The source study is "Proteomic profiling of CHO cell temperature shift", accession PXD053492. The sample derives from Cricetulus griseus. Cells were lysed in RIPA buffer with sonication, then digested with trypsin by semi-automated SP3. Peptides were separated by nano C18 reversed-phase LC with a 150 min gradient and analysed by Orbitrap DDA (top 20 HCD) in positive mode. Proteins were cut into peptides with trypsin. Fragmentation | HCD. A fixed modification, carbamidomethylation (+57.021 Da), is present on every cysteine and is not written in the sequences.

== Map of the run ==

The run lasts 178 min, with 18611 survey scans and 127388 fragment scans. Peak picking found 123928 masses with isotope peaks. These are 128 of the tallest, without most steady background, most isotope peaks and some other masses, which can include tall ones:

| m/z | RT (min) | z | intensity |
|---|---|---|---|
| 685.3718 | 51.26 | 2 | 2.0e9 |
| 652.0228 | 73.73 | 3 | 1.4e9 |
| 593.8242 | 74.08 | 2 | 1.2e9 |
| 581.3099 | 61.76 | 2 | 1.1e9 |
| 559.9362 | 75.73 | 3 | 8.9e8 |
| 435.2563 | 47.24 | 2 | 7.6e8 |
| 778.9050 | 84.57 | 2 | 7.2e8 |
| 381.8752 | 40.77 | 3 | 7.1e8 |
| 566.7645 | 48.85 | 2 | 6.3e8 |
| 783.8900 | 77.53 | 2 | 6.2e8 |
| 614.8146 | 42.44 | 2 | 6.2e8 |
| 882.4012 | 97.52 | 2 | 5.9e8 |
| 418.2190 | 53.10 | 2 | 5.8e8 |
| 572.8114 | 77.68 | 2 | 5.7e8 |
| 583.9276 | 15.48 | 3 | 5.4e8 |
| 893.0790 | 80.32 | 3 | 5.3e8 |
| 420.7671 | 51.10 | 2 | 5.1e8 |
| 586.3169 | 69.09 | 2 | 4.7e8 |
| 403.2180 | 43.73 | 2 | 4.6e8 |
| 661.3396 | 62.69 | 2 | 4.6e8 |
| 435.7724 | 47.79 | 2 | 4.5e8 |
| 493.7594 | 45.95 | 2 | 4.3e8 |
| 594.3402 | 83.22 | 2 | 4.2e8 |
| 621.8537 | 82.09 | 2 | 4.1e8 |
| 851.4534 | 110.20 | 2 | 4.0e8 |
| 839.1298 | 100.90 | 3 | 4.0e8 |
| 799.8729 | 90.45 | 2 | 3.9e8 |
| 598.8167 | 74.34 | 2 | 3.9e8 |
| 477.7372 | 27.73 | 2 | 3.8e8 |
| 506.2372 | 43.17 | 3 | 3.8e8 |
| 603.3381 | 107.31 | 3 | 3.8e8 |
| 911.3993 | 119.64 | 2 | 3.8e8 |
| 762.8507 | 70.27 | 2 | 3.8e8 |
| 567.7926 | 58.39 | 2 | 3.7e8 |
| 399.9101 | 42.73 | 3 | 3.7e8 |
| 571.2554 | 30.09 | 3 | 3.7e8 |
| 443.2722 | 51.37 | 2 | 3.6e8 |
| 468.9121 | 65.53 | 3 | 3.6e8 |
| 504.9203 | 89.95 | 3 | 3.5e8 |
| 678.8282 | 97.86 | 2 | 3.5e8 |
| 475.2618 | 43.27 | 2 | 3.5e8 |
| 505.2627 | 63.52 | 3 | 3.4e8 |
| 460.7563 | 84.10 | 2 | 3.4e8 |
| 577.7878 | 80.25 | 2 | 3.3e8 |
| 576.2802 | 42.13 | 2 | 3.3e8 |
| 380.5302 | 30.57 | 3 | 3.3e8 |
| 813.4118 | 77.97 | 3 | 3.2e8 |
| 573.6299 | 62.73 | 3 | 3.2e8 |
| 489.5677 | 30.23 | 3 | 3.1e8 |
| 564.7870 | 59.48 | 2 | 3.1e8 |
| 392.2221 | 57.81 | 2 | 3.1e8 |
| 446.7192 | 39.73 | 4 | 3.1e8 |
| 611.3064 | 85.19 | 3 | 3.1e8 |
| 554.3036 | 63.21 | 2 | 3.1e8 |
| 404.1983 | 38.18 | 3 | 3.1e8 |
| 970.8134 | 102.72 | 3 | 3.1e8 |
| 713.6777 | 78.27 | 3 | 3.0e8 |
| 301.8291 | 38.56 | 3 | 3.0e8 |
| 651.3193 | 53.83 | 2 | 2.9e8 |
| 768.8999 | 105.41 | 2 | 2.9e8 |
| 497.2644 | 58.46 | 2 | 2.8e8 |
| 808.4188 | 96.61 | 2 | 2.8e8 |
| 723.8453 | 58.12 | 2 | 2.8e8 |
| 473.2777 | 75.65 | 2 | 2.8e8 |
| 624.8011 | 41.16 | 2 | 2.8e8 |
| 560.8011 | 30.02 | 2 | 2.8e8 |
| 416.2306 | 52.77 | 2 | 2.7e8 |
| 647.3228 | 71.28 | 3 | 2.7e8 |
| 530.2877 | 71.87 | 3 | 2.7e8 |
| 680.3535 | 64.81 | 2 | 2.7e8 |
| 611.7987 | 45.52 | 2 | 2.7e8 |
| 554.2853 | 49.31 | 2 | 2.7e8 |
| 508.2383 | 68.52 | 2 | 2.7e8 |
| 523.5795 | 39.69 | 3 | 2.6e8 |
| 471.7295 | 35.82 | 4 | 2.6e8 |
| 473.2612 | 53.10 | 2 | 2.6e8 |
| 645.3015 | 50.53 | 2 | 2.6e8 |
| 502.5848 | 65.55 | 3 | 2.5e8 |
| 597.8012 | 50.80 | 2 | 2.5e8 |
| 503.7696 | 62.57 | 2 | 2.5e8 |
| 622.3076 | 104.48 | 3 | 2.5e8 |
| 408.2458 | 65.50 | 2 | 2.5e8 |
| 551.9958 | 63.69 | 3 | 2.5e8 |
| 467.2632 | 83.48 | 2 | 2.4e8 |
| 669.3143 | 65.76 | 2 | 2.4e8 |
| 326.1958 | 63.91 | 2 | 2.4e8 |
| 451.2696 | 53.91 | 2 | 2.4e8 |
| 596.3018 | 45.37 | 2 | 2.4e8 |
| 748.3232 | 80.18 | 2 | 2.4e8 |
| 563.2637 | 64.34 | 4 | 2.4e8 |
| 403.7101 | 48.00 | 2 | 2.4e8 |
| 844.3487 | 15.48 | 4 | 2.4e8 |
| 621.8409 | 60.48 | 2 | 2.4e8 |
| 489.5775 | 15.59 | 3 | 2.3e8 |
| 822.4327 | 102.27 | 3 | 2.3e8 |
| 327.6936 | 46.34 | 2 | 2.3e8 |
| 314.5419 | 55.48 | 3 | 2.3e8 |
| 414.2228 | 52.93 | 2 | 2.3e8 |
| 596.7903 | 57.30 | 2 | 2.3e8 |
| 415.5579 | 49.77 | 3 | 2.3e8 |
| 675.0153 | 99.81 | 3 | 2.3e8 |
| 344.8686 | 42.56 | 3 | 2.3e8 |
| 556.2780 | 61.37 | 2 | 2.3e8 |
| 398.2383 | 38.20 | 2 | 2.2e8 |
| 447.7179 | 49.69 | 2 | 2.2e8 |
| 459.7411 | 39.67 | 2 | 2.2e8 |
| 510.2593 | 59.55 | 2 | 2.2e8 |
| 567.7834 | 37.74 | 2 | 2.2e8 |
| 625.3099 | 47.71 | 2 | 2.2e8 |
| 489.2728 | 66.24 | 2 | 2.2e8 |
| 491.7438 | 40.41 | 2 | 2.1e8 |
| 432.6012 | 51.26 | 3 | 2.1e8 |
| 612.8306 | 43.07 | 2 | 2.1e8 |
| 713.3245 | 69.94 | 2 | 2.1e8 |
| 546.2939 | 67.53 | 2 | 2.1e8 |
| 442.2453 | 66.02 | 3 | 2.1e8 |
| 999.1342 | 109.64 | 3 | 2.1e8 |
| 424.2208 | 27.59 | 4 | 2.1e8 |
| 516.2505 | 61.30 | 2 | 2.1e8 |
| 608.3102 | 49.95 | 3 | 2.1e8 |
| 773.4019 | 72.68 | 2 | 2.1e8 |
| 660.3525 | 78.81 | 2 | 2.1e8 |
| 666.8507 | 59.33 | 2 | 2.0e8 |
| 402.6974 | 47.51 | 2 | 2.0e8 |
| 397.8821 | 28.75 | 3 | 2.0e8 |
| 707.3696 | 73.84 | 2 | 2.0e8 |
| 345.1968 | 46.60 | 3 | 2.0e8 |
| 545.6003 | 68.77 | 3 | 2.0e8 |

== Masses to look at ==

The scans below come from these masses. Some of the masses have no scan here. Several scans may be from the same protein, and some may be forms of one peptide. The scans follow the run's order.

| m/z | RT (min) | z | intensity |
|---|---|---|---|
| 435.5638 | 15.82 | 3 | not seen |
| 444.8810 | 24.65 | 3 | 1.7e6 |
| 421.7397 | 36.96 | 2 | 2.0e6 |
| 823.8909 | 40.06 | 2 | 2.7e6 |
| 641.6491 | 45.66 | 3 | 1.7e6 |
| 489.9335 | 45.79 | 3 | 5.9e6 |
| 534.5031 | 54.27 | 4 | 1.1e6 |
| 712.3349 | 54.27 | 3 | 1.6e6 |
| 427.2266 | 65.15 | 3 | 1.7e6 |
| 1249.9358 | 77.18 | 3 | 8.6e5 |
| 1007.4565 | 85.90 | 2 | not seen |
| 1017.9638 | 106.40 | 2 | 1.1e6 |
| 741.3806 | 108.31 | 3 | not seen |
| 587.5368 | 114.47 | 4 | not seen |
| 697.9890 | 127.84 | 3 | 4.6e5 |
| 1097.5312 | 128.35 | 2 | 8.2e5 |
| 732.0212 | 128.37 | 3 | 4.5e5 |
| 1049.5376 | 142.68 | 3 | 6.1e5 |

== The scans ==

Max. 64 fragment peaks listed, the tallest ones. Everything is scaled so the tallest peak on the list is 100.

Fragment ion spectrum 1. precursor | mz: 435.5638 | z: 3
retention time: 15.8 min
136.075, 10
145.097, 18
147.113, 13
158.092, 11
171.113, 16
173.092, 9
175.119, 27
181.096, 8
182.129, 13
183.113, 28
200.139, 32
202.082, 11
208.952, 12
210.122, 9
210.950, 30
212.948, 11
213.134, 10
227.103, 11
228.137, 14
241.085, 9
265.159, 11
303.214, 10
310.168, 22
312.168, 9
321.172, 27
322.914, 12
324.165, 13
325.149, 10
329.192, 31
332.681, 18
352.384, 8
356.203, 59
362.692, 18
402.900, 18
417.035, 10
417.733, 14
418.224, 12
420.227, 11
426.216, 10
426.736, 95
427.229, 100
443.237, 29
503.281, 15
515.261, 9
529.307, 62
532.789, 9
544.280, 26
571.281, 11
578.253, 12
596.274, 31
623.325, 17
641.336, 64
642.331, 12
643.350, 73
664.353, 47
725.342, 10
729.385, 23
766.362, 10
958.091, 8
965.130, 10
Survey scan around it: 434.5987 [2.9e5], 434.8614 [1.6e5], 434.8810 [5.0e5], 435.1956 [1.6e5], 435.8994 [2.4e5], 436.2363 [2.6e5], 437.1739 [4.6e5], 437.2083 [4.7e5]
Leading candidate: ARQPPNPTNPGR
Assignment confidence: 0.99
Source protein: Microtubule-associated protein 1S (H671_1g2639, A0A061IMC6)
Matched peaks: y1 (175.12); y3 (329.19); y4 (443.24); y5 (544.28); y6 (641.34); y6^2+ (321.17); b3 (356.20); b6 (664.35); b6^2+ (332.68); y1-NH3 (158.09); y3-NH3 (312.17); y4-NH3 (426.22); y6-H2O (623.33); b6-NH3^2+ (324.17)

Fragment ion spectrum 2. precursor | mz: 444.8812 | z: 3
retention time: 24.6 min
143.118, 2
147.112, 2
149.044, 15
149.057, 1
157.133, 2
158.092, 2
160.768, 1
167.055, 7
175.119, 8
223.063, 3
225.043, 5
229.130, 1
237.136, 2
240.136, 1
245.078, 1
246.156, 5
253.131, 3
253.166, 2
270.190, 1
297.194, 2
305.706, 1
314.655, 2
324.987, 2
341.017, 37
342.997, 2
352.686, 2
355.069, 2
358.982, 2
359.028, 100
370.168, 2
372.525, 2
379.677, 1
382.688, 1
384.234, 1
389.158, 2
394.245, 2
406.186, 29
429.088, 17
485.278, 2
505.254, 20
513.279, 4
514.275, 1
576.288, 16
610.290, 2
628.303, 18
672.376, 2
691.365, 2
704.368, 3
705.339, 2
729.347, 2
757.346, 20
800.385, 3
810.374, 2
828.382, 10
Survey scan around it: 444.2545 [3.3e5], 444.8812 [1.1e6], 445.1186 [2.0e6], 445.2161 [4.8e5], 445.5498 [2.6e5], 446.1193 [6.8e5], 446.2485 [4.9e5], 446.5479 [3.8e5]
Leading candidate: LRGGEDEAVCAR
Assignment confidence: 0.99
Source protein: Microtubule-associated protein 1S (H671_1g2639, A0A061IMC6)
Matched peaks: y1 (175.12); y2 (246.16); y3 (406.19); y4 (505.25); y4^2+ (253.13); y5 (576.29); y6 (705.34); b2 (270.19); b4 (384.23); b5 (513.28); b6 (628.30); b6^2+ (314.66); b7 (757.35); b8 (828.38); y1-NH3 (158.09); y2-NH3 (229.13); y3-NH3 (389.16); b2-NH3 (253.17); b6-H2O (610.29); b7-H2O^2+ (370.17); b8-H2O (810.37); a7 (729.35); a8 (800.39)

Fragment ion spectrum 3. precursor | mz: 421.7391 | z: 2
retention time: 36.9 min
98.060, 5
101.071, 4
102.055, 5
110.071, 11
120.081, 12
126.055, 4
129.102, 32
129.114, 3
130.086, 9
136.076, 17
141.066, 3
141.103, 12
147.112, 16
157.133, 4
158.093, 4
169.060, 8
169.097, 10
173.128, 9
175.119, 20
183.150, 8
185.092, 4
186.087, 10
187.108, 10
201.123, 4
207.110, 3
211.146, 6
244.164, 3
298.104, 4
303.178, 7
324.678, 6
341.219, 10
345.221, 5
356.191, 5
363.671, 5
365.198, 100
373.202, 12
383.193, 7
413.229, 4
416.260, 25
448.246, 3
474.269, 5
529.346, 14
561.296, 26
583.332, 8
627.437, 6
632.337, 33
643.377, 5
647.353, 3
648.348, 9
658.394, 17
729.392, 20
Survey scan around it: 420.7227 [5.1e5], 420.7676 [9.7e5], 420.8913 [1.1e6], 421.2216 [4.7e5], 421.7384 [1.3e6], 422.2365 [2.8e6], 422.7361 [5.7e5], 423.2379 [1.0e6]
Leading candidate: LPASEGLR
Assignment confidence: 0.99
Source protein: Microtubule-associated protein 1S (H671_1g2639, A0A061IMC6)
Matched peaks: y1 (175.12); y3 (345.22); y4 (474.27); y5 (561.30); y6 (632.34); y7 (729.39); y7^2+ (365.20); b2 (211.15); y1-NH3 (158.09); y7-H2O^2+ (356.19); a2 (183.15); precursor-NH3^2+ (413.23); int PA-CO (141.10); int PA (169.10); immonium E (102.06); immonium R (129.11)

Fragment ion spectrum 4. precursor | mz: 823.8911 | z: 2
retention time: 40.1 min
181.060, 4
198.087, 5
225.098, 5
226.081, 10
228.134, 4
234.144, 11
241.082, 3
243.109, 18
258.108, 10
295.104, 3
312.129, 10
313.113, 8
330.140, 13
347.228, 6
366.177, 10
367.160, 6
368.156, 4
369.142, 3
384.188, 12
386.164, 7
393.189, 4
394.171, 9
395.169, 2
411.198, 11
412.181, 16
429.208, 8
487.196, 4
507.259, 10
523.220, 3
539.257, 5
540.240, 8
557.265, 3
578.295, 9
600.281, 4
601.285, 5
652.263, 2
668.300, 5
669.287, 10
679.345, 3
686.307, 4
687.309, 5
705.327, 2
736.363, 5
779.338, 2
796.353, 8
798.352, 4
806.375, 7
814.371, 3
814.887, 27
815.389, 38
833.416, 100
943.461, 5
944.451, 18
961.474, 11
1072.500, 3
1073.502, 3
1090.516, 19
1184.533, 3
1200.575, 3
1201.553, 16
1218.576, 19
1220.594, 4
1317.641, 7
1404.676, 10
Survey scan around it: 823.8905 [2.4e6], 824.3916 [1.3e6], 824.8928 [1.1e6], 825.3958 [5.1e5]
Leading candidate: QNSVQEQPGTACLSK
Assignment confidence: 0.99
Source protein: Anillin (I79_016957, G3I0R8)
Matched peaks: y2 (234.14); y3 (347.23); y4 (507.26); y5 (578.30); y6 (679.35); y7 (736.36); y8 (833.42); y9 (961.47); y10 (1090.52); y11 (1218.58); y12 (1317.64); y13 (1404.68); b2 (243.11); b3 (330.14); b4 (429.21); b5 (557.27); b6 (686.31); b7 (814.37); y9-H2O (943.46); y9-NH3 (944.45); y10-H2O (1072.50); y11-H2O (1200.58); y11-NH3 (1201.55); b2-H2O (225.10); b2-NH3 (226.08); b3-H2O (312.13); b3-NH3 (313.11); b4-H2O (411.20); b4-NH3 (412.18); b5-H2O (539.26); b5-NH3 (540.24); b6-H2O (668.30); b6-NH3 (669.29); b7-H2O (796.35); precursor-H2O^2+ (814.89); int VQ (228.13); int QE (258.11); int QEQ-H2O (368.16); int QPGT (384.19); int QEQ (386.16); int PGTAC (487.20); int PGTACL (600.28); precursor-H2O^2+ iso1 (815.39); y10-H2O iso1 (1073.50)

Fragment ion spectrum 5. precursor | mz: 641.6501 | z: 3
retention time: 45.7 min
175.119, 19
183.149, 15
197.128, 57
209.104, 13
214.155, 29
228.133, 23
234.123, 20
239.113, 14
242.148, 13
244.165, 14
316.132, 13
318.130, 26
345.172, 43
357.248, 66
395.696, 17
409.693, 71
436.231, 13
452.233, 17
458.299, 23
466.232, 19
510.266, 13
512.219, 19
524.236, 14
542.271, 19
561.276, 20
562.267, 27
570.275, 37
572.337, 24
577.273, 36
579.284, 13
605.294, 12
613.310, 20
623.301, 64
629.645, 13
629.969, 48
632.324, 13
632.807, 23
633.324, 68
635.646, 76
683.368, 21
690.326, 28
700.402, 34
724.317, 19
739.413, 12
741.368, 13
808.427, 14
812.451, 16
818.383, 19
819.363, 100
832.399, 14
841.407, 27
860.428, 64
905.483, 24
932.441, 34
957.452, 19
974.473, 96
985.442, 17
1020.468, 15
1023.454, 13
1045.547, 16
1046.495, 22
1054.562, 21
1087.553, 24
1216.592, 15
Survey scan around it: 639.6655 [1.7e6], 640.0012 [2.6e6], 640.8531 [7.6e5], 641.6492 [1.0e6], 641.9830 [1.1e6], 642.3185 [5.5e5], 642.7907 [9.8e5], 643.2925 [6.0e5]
Leading candidate: QLEAHQEINCQNTPLK
Assignment confidence: 0.99
Source protein: Anillin (I79_016957, G3I0R8)
Matched peaks: y3 (357.25); y4 (458.30); y5 (572.34); y6 (700.40); y7 (860.43); y8 (974.47); y9 (1087.55); y10 (1216.59); y12^2+ (741.37); y14^2+ (841.41); b2 (242.15); b5 (579.28); y6-NH3 (683.37); y8-NH3 (957.45); y14-H2O^2+ (832.40); b5-H2O (561.28); b5-NH3 (562.27); b6-NH3 (690.33); b6-H2O^2+ (345.17); b7-H2O (818.38); b7-NH3 (819.36); b7-H2O^2+ (409.69); b8-NH3 (932.44); b8-H2O^2+ (466.23); b9-NH3 (1046.50); b12-H2O^2+ (724.32); a2 (214.16); precursor-H2O^3+ (635.65); int AH (209.10); int IN (228.13)

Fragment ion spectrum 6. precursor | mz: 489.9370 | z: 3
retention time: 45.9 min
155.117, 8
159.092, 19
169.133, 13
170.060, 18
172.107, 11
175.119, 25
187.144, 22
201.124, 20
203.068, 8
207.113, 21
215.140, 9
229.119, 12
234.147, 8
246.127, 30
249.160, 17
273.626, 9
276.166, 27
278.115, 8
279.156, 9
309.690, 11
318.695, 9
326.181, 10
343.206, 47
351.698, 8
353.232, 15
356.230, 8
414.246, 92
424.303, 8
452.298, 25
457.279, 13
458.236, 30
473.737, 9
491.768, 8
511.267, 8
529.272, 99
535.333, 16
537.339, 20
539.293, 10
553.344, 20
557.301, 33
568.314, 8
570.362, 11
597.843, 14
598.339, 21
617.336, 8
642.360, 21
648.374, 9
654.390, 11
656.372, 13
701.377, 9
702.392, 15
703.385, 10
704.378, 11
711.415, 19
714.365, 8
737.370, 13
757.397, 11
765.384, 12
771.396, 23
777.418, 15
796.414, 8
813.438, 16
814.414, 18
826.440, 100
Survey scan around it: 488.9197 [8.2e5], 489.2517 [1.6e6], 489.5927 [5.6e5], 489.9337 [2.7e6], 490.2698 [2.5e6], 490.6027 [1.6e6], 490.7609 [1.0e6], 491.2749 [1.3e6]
Leading candidate: RPVVTTGDLDAPAR
Assignment confidence: 0.90
Source protein: Microtubule-associated protein 1S (H671_1g2639, A0A061IMC6)
Matched peaks: y1 (175.12); y3 (343.21); y3^2+ (172.11); y4 (414.25); y5 (529.27); y6 (642.36); y7 (757.40); y8 (814.41); y9^2+ (458.24); b3 (353.23); b4 (452.30); b5 (553.34); b6 (654.39); b7 (711.42); b8 (826.44); y3-NH3 (326.18); y5-H2O (511.27); b5-H2O (535.33); b6-H2O^2+ (318.70); a4 (424.30); int VT (201.12); int DL (229.12)

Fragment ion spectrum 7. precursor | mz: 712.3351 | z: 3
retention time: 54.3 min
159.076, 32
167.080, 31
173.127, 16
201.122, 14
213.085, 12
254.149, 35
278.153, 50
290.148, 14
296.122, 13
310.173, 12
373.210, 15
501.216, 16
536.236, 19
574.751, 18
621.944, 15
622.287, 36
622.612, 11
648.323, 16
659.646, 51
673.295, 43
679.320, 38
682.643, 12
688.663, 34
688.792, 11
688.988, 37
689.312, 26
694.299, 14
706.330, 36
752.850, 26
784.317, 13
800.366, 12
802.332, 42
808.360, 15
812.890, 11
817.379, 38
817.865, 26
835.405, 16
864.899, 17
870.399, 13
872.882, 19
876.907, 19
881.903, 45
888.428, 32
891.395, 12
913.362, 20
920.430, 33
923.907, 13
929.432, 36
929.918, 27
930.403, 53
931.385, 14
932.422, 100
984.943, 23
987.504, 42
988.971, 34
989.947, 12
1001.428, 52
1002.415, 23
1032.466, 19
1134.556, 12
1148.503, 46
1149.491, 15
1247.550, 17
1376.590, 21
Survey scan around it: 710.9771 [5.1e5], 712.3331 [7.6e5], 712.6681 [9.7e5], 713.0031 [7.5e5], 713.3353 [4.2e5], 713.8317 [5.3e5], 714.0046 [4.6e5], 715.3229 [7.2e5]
Leading candidate: ASLTEEKEVFAQEHEEMK
Assignment confidence: 0.99
Source protein: Malic enzyme (A0A8C2QNI5)
Matched peaks: y2 (278.15); y4 (536.24); y5 (673.30); y6 (802.33); y7 (930.40); y8 (1001.43); y8^2+ (501.22); y9 (1148.50); y9^2+ (574.75); y10 (1247.55); y11 (1376.59); y12^2+ (752.85); y13^2+ (817.38); y14^2+ (881.90); y15^2+ (932.42); y16^2+ (988.97); y16^3+ (659.65); y17^2+ (1032.47); b2 (159.08); b4 (373.21); b8 (888.43); b9 (987.50); b10 (1134.56); b15^2+ (864.90); b16^2+ (929.43); y6-H2O (784.32); y7-NH3 (913.36); y13-H2O^2+ (808.36); y14-H2O^2+ (872.88); y15-NH3^2+ (923.91); b3-H2O (254.15); b16-H2O^2+ (920.43); precursor-H2O^3+ (706.33); int SL-CO (173.13); int SL (201.12)

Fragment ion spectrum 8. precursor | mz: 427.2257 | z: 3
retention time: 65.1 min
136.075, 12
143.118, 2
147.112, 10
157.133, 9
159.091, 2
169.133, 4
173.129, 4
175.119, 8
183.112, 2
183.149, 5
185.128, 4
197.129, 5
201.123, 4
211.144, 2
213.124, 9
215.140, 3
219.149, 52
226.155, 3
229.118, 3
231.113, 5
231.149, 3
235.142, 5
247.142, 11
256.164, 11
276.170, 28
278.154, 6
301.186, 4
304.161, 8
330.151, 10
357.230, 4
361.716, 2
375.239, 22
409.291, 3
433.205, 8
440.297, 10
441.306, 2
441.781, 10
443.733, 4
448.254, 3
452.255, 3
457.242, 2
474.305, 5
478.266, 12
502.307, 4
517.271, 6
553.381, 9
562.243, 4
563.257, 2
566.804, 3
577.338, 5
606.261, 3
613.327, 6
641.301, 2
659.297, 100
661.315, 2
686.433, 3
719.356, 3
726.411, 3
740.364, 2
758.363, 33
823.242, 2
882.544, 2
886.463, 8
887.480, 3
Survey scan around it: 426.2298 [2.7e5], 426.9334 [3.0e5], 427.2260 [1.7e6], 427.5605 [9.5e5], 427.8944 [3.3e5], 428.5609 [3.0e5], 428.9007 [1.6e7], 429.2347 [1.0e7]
Leading candidate: FVFKVPEEER
Assignment confidence: 0.99
Source protein: Serine/threonine-protein kinase MRCK beta (A0A8C2MFE9)
Matched peaks: y1 (175.12); y2 (304.16); y3 (433.21); y4 (562.24); y5 (659.30); y5^2+ (330.15); y6 (758.36); y7 (886.46); y7^2+ (443.73); y8^2+ (517.27); y9^2+ (566.80); b2 (247.14); y5-H2O (641.30); y6-H2O (740.36); a2 (219.15); int VP-CO (169.13); int VP (197.13); int FK (276.17); int VFK (375.24); int VFKV (474.31)
Looks chimeric with: RILGLLDTHLK, 3+, precursor 426.93. Ions: y1 (147.11); b4 (440.30); b5 (553.38); y5 (613.33); y6 (726.41); b8 (882.54)

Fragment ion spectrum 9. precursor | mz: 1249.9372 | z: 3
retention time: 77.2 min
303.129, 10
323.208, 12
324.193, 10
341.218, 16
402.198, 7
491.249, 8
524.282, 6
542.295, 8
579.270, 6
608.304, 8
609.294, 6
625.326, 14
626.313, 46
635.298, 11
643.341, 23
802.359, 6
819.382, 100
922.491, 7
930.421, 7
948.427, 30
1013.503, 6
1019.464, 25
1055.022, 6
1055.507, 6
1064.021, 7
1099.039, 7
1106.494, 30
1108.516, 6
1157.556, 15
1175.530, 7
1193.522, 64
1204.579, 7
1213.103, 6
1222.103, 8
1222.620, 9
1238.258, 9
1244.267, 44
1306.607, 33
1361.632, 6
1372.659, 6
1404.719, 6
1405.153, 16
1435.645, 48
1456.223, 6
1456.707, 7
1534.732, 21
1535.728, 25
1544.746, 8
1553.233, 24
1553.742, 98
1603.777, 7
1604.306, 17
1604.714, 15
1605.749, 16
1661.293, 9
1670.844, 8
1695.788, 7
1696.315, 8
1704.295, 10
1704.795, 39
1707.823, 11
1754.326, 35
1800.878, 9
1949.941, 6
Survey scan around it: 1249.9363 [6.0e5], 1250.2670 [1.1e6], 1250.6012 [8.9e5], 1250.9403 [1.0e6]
Leading candidate: QIVSNTPSISETDKVAENQTAVEISSAEPSGSTENK
Assignment confidence: 0.90
Source protein: Anillin (I79_016957, G3I0R8)
Matched peaks: y4 (491.25); y6 (635.30); y8 (819.38); y9 (948.43); y10 (1019.46); y11 (1106.49); y12 (1193.52); y13 (1306.61); y14 (1435.65); y15 (1534.73); y16 (1605.75); y30^2+ (1553.23); y31^2+ (1603.78); y33^2+ (1704.30); b3 (341.22); b5 (542.30); b6 (643.34); b13 (1372.66); b16 (1670.84); y8-NH3 (802.36); y9-H2O (930.42); y12-H2O (1175.53); y33-NH3^2+ (1695.79); b3-H2O (323.21); b3-NH3 (324.19); b5-H2O (524.28); b6-H2O (625.33); b6-NH3 (626.31); b9-H2O (922.49); b21-NH3^2+ (1099.04); b23-NH3^2+ (1213.10); b28-H2O^2+ (1456.22); b28-NH3^2+ (1456.71); precursor-NH3^3+ (1244.27); int SNT (303.13); int VSNT (402.20); y15 iso1 (1535.73)

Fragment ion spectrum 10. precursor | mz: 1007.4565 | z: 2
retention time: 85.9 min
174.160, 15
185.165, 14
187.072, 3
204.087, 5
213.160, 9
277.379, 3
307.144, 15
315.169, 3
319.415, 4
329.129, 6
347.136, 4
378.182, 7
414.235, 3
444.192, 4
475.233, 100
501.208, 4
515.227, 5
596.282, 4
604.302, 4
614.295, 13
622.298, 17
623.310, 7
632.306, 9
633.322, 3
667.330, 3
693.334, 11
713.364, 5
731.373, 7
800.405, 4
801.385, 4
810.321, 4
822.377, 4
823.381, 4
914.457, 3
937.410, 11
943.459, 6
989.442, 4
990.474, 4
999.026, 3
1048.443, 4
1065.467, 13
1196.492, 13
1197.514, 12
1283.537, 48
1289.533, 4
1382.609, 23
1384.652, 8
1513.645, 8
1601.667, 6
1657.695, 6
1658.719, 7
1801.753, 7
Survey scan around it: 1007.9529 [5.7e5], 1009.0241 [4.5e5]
Leading candidate: VLGSGSMVSMQDEAFPACK
Assignment confidence: 0.99
Source protein: Microtubule-associated protein 1S (H671_1g2639, A0A061IMC6)
Matched peaks: y2 (307.14); y3 (378.18); y4 (475.23); y5 (622.30); y6 (693.33); y7 (822.38); y8 (937.41); y9 (1065.47); y10 (1196.49); y11 (1283.54); y12 (1382.61); y13 (1513.65); y15 (1657.70); y17 (1801.75); b2 (213.16); b5 (414.24); b7 (632.31); b8 (731.37); y9-NH3 (1048.44); b7-H2O (614.30); b8-H2O (713.36); b9-H2O (800.41); a2 (185.17); int PAC (329.13); int SMQ (347.14); y7 iso1 (823.38)

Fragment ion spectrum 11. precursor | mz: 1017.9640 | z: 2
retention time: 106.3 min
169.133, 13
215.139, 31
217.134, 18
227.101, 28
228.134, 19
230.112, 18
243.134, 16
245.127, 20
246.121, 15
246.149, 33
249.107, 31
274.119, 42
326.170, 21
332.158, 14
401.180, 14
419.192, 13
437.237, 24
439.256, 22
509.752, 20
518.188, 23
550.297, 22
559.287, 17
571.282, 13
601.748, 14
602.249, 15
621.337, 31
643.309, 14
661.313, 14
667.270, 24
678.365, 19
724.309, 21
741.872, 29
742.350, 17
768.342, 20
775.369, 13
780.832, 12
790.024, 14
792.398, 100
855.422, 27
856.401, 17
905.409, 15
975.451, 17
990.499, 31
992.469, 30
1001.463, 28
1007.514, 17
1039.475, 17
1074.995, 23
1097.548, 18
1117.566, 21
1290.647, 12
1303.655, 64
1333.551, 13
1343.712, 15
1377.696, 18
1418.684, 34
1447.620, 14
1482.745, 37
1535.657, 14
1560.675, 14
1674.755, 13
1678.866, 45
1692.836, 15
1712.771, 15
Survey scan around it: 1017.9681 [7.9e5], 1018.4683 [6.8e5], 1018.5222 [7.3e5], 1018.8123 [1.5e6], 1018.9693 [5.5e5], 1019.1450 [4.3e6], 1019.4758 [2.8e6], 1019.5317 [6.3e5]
Leading candidate: SWEDVDPTICSLDEQLK
Assignment confidence: 0.90
Source protein: Microtubule-associated protein 1S (H671_1g2639, A0A061IMC6)
Matched peaks: y8 (992.47); y11 (1303.66); y12 (1418.68); b2 (274.12); b4 (518.19); y8-NH3 (975.45); a2 (246.12)

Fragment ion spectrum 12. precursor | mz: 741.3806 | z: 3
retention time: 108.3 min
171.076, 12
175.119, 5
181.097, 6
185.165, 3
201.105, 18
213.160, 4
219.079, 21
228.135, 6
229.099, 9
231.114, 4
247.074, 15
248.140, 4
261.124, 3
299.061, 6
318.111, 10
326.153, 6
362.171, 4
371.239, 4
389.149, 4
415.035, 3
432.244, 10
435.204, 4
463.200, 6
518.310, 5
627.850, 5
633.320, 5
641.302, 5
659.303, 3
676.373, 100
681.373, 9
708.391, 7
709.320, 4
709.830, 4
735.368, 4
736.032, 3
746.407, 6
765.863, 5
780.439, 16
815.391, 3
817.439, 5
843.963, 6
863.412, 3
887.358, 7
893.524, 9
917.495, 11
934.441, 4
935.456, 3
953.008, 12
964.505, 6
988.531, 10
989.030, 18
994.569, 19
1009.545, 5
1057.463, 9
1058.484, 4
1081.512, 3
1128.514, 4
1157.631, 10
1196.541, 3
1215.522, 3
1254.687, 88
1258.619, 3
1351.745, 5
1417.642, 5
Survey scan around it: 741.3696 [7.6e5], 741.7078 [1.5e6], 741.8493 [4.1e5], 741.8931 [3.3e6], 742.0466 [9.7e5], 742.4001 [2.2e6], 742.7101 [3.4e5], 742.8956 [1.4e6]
Leading candidate: DMAAFNERPIIFALSNPTSK
Assignment confidence: 0.90
Source protein: Malic enzyme (A0A8C2QNI5)
Matched peaks: y4 (432.24); y6 (633.32); y7 (746.41); y8 (817.44); y9 (964.51); y15^2+ (843.96); y16^2+ (917.50); y17^2+ (953.01); y18^2+ (988.53); b2 (247.07); b3 (318.11); b4 (389.15); b11 (1258.62); b10-NH3 (1128.51); b17-H2O^2+ (935.46); a2 (219.08); precursor-H2O^3+ (735.37); y18^2+ iso1 (989.03)
Looks chimeric with: MPPYTIVYFPVR, 2+, precursor 741.89. Ions: y1 (175.12); b2 (229.10); b3 (326.15); y3 (371.24); y4 (518.31); y5 (681.37); y6 (780.44); y7 (893.52); y8 (994.57); y9 (1157.63); y10 (1254.69); y11 (1351.75)

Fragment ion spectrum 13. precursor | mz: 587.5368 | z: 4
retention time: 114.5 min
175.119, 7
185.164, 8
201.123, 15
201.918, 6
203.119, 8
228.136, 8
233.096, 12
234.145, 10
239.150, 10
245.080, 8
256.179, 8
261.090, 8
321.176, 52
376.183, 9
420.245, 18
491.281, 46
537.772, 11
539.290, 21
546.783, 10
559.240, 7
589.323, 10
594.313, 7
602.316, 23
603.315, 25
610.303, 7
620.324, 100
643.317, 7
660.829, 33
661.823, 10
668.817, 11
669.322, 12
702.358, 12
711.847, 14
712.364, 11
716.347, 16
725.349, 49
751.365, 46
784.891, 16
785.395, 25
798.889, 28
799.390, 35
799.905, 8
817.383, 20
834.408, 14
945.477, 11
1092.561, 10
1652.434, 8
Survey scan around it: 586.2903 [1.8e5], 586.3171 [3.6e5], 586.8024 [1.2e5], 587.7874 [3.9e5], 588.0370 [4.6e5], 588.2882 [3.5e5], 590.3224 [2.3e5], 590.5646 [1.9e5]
Leading candidate: VRGPEYDKFLDEFMEAVSSK
Assignment confidence: 0.99
Source protein: Malic enzyme (A0A8C2QNI5)
Matched peaks: y2 (234.15); y3 (321.18); y4 (420.25); y5 (491.28); y6 (620.32); y7 (751.37); y7^2+ (376.18); b2 (256.18); b5 (539.29); b6 (702.36); b7 (817.38); b8 (945.48); b9^2+ (546.78); b10^2+ (603.32); b11^2+ (660.83); b12^2+ (725.35); b13^2+ (798.89); y6-H2O (602.32); b2-NH3 (239.15); b9-H2O^2+ (537.77); b10-H2O^2+ (594.31); b12-H2O^2+ (716.35); int ME-CO (233.10); int ME (261.09); b13^2+ iso1 (799.39)

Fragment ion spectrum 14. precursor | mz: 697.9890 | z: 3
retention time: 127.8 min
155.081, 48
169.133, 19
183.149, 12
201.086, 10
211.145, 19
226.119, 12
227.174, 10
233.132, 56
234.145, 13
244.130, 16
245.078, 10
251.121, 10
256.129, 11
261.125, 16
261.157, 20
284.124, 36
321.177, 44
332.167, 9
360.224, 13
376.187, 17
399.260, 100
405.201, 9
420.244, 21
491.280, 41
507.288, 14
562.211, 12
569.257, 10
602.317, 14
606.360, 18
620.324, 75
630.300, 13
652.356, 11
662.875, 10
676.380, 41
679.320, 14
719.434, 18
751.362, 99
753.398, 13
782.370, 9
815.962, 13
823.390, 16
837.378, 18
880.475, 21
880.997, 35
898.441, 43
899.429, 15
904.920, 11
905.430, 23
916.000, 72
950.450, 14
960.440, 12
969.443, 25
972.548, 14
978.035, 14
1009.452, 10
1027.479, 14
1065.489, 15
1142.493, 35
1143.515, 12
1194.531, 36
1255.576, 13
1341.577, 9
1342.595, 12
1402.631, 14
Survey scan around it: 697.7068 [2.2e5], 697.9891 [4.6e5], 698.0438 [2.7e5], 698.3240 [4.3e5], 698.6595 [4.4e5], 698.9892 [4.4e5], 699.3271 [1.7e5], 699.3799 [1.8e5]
Compared with scan 13, this peptide measures about 255.17 Da lighter. Shared peaks include scan 13's y2, y3, y4, y5, y6, y7 and y7^2+. Shifted by that mass: that scan's b5 to 284.12 (b3 here), b7 to 562.21 (b5 here).
Leading candidate: GPEYDKFLDEFMEAVSSK
Assignment confidence: 0.99
Source protein: Malic enzyme (A0A8C2QNI5)
Matched peaks: y2 (234.15); y3 (321.18); y4 (420.24); y5 (491.28); y6 (620.32); y7 (751.36); y7^2+ (376.19); y8 (898.44); y9 (1027.48); y10 (1142.49); y11 (1255.58); y14^2+ (823.39); y15^2+ (904.92); y16^2+ (969.44); b2 (155.08); b3 (284.12); b5 (562.21); b7 (837.38); b8 (950.45); b9 (1065.49); b10 (1194.53); b11 (1341.58); y6-H2O (602.32); y9-H2O (1009.45); y16-H2O^2+ (960.44); a3 (256.13); int EA (201.09); int DK (244.13); int DE (245.08); int FL (261.16)

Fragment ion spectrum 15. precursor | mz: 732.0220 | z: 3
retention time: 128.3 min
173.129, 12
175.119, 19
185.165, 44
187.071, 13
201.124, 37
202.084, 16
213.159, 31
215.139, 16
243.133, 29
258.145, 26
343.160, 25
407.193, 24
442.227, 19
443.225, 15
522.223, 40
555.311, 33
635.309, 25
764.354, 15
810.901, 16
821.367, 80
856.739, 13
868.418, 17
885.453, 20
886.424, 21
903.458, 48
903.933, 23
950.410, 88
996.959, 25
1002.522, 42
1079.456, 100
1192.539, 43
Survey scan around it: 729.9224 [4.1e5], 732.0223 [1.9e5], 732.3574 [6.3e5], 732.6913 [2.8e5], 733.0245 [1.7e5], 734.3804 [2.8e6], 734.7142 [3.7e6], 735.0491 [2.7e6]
Leading candidate: VINDIFSNVLEEGELDMEK
Assignment confidence: 0.99
Source protein: Anillin (I79_016957, G3I0R8)
Matched peaks: y3 (407.19); y4 (522.22); y5 (635.31); y6 (764.35); y7 (821.37); y8 (950.41); y9 (1079.46); y10 (1192.54); b2 (213.16); b4 (442.23); b5 (555.31); b8 (903.46); b9 (1002.52); y2-H2O (258.15); y15-NH3^2+ (868.42); b8-H2O (885.45); b8-NH3 (886.42); a2 (185.17); int EG (187.07); int LE-CO (215.14); int LE (243.13); int IND (343.16)

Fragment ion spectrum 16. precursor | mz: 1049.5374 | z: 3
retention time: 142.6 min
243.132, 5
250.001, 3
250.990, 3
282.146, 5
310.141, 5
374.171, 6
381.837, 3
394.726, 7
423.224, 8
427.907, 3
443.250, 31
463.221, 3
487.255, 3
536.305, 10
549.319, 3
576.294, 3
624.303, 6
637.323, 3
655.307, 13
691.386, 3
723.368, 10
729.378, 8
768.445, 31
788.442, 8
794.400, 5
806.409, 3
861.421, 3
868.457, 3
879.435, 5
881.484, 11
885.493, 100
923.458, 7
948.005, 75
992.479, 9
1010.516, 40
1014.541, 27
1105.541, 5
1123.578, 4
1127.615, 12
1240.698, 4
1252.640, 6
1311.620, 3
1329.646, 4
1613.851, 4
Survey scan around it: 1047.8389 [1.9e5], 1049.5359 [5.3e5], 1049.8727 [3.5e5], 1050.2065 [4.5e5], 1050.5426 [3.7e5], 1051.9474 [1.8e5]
Leading candidate: AFLEYVAESLEPPSPFELLEPPAAGGFLR
Assignment confidence: 0.99
Source protein: Microtubule-associated protein 1S (H671_1g2639, A0A061IMC6)
Matched peaks: y5 (549.32); y7 (691.39); y8 (788.44); y8^2+ (394.73); y9 (885.49); y9^2+ (443.25); y10 (1014.54); y11 (1127.62); y12 (1240.70); y15 (1613.85); y18^2+ (948.01); b5 (624.30); b6 (723.37); b7 (794.40); b8 (923.46); b10 (1123.58); y9-NH3 (868.46); b9-H2O (992.48); b10-H2O (1105.54); int LE (243.13); int PPS (282.15); int PFE (374.17); int EYVA (463.22); int PFEL (487.26); int PPSPFE (655.31); int PFELLE (729.38)

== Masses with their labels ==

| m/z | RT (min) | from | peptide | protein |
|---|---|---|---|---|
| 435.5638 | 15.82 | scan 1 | ARQPPNPTNPGR | Microtubule-associated protein 1S (A0A061IMC6) |
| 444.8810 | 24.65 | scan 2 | LRGGEDEAVCAR | Microtubule-associated protein 1S (A0A061IMC6) |
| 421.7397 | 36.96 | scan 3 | LPASEGLR | Microtubule-associated protein 1S (A0A061IMC6) |
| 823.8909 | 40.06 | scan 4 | QNSVQEQPGTACLSK | Anillin (G3I0R8) |
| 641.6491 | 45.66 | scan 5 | QLEAHQEINCQNTPLK | Anillin (G3I0R8) |
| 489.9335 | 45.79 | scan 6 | RPVVTTGDLDAPAR | Microtubule-associated protein 1S (A0A061IMC6) |
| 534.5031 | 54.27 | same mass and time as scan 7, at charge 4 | ASLTEEKEVFAQEHEEMK | Malic enzyme (A0A8C2QNI5) |
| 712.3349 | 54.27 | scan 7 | ASLTEEKEVFAQEHEEMK | Malic enzyme (A0A8C2QNI5) |
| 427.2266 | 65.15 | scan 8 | FVFKVPEEER | Serine/threonine-protein kinase MRCK beta (A0A8C2MFE9) |
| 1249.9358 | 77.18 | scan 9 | QIVSNTPSISETDKVAENQTAVEISSAEPSGSTENK | Anillin (G3I0R8) |
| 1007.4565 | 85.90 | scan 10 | VLGSGSMVSMQDEAFPACK | Microtubule-associated protein 1S (A0A061IMC6) |
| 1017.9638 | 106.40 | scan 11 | SWEDVDPTICSLDEQLK | Microtubule-associated protein 1S (A0A061IMC6) |
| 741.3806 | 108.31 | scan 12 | DMAAFNERPIIFALSNPTSK | Malic enzyme (A0A8C2QNI5) |
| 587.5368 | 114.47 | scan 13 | VRGPEYDKFLDEFMEAVSSK | Malic enzyme (A0A8C2QNI5) |
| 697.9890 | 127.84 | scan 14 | GPEYDKFLDEFMEAVSSK | Malic enzyme (A0A8C2QNI5) |
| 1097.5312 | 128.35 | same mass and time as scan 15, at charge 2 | VINDIFSNVLEEGELDMEK | Anillin (G3I0R8) |
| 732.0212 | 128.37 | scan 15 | VINDIFSNVLEEGELDMEK | Anillin (G3I0R8) |
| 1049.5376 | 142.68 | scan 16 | AFLEYVAESLEPPSPFELLEPPAAGGFLR | Microtubule-associated protein 1S (A0A061IMC6) |

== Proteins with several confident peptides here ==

- Scans 1, 2, 3, 6, 10, 11 and 16: 7 peptides of Microtubule-associated protein 1S (H671_1g2639, A0A061IMC6). These scans cover residues 62-78, 212-248, 359-370, 464-477, 788-799 and 975-993 of its 996 residues.
- Scans 4, 5, 9 and 15: 4 peptides of Anillin (I79_016957, G3I0R8). These scans cover residues 222-236, 459-474, 477-512 and 563-581 of its 1121 residues.
- Scans 7, 12, 13 and 14: 4 peptides of Malic enzyme (A0A8C2QNI5). These scans cover residues 216-235, 345-362 and 393-412 of its 578 residues.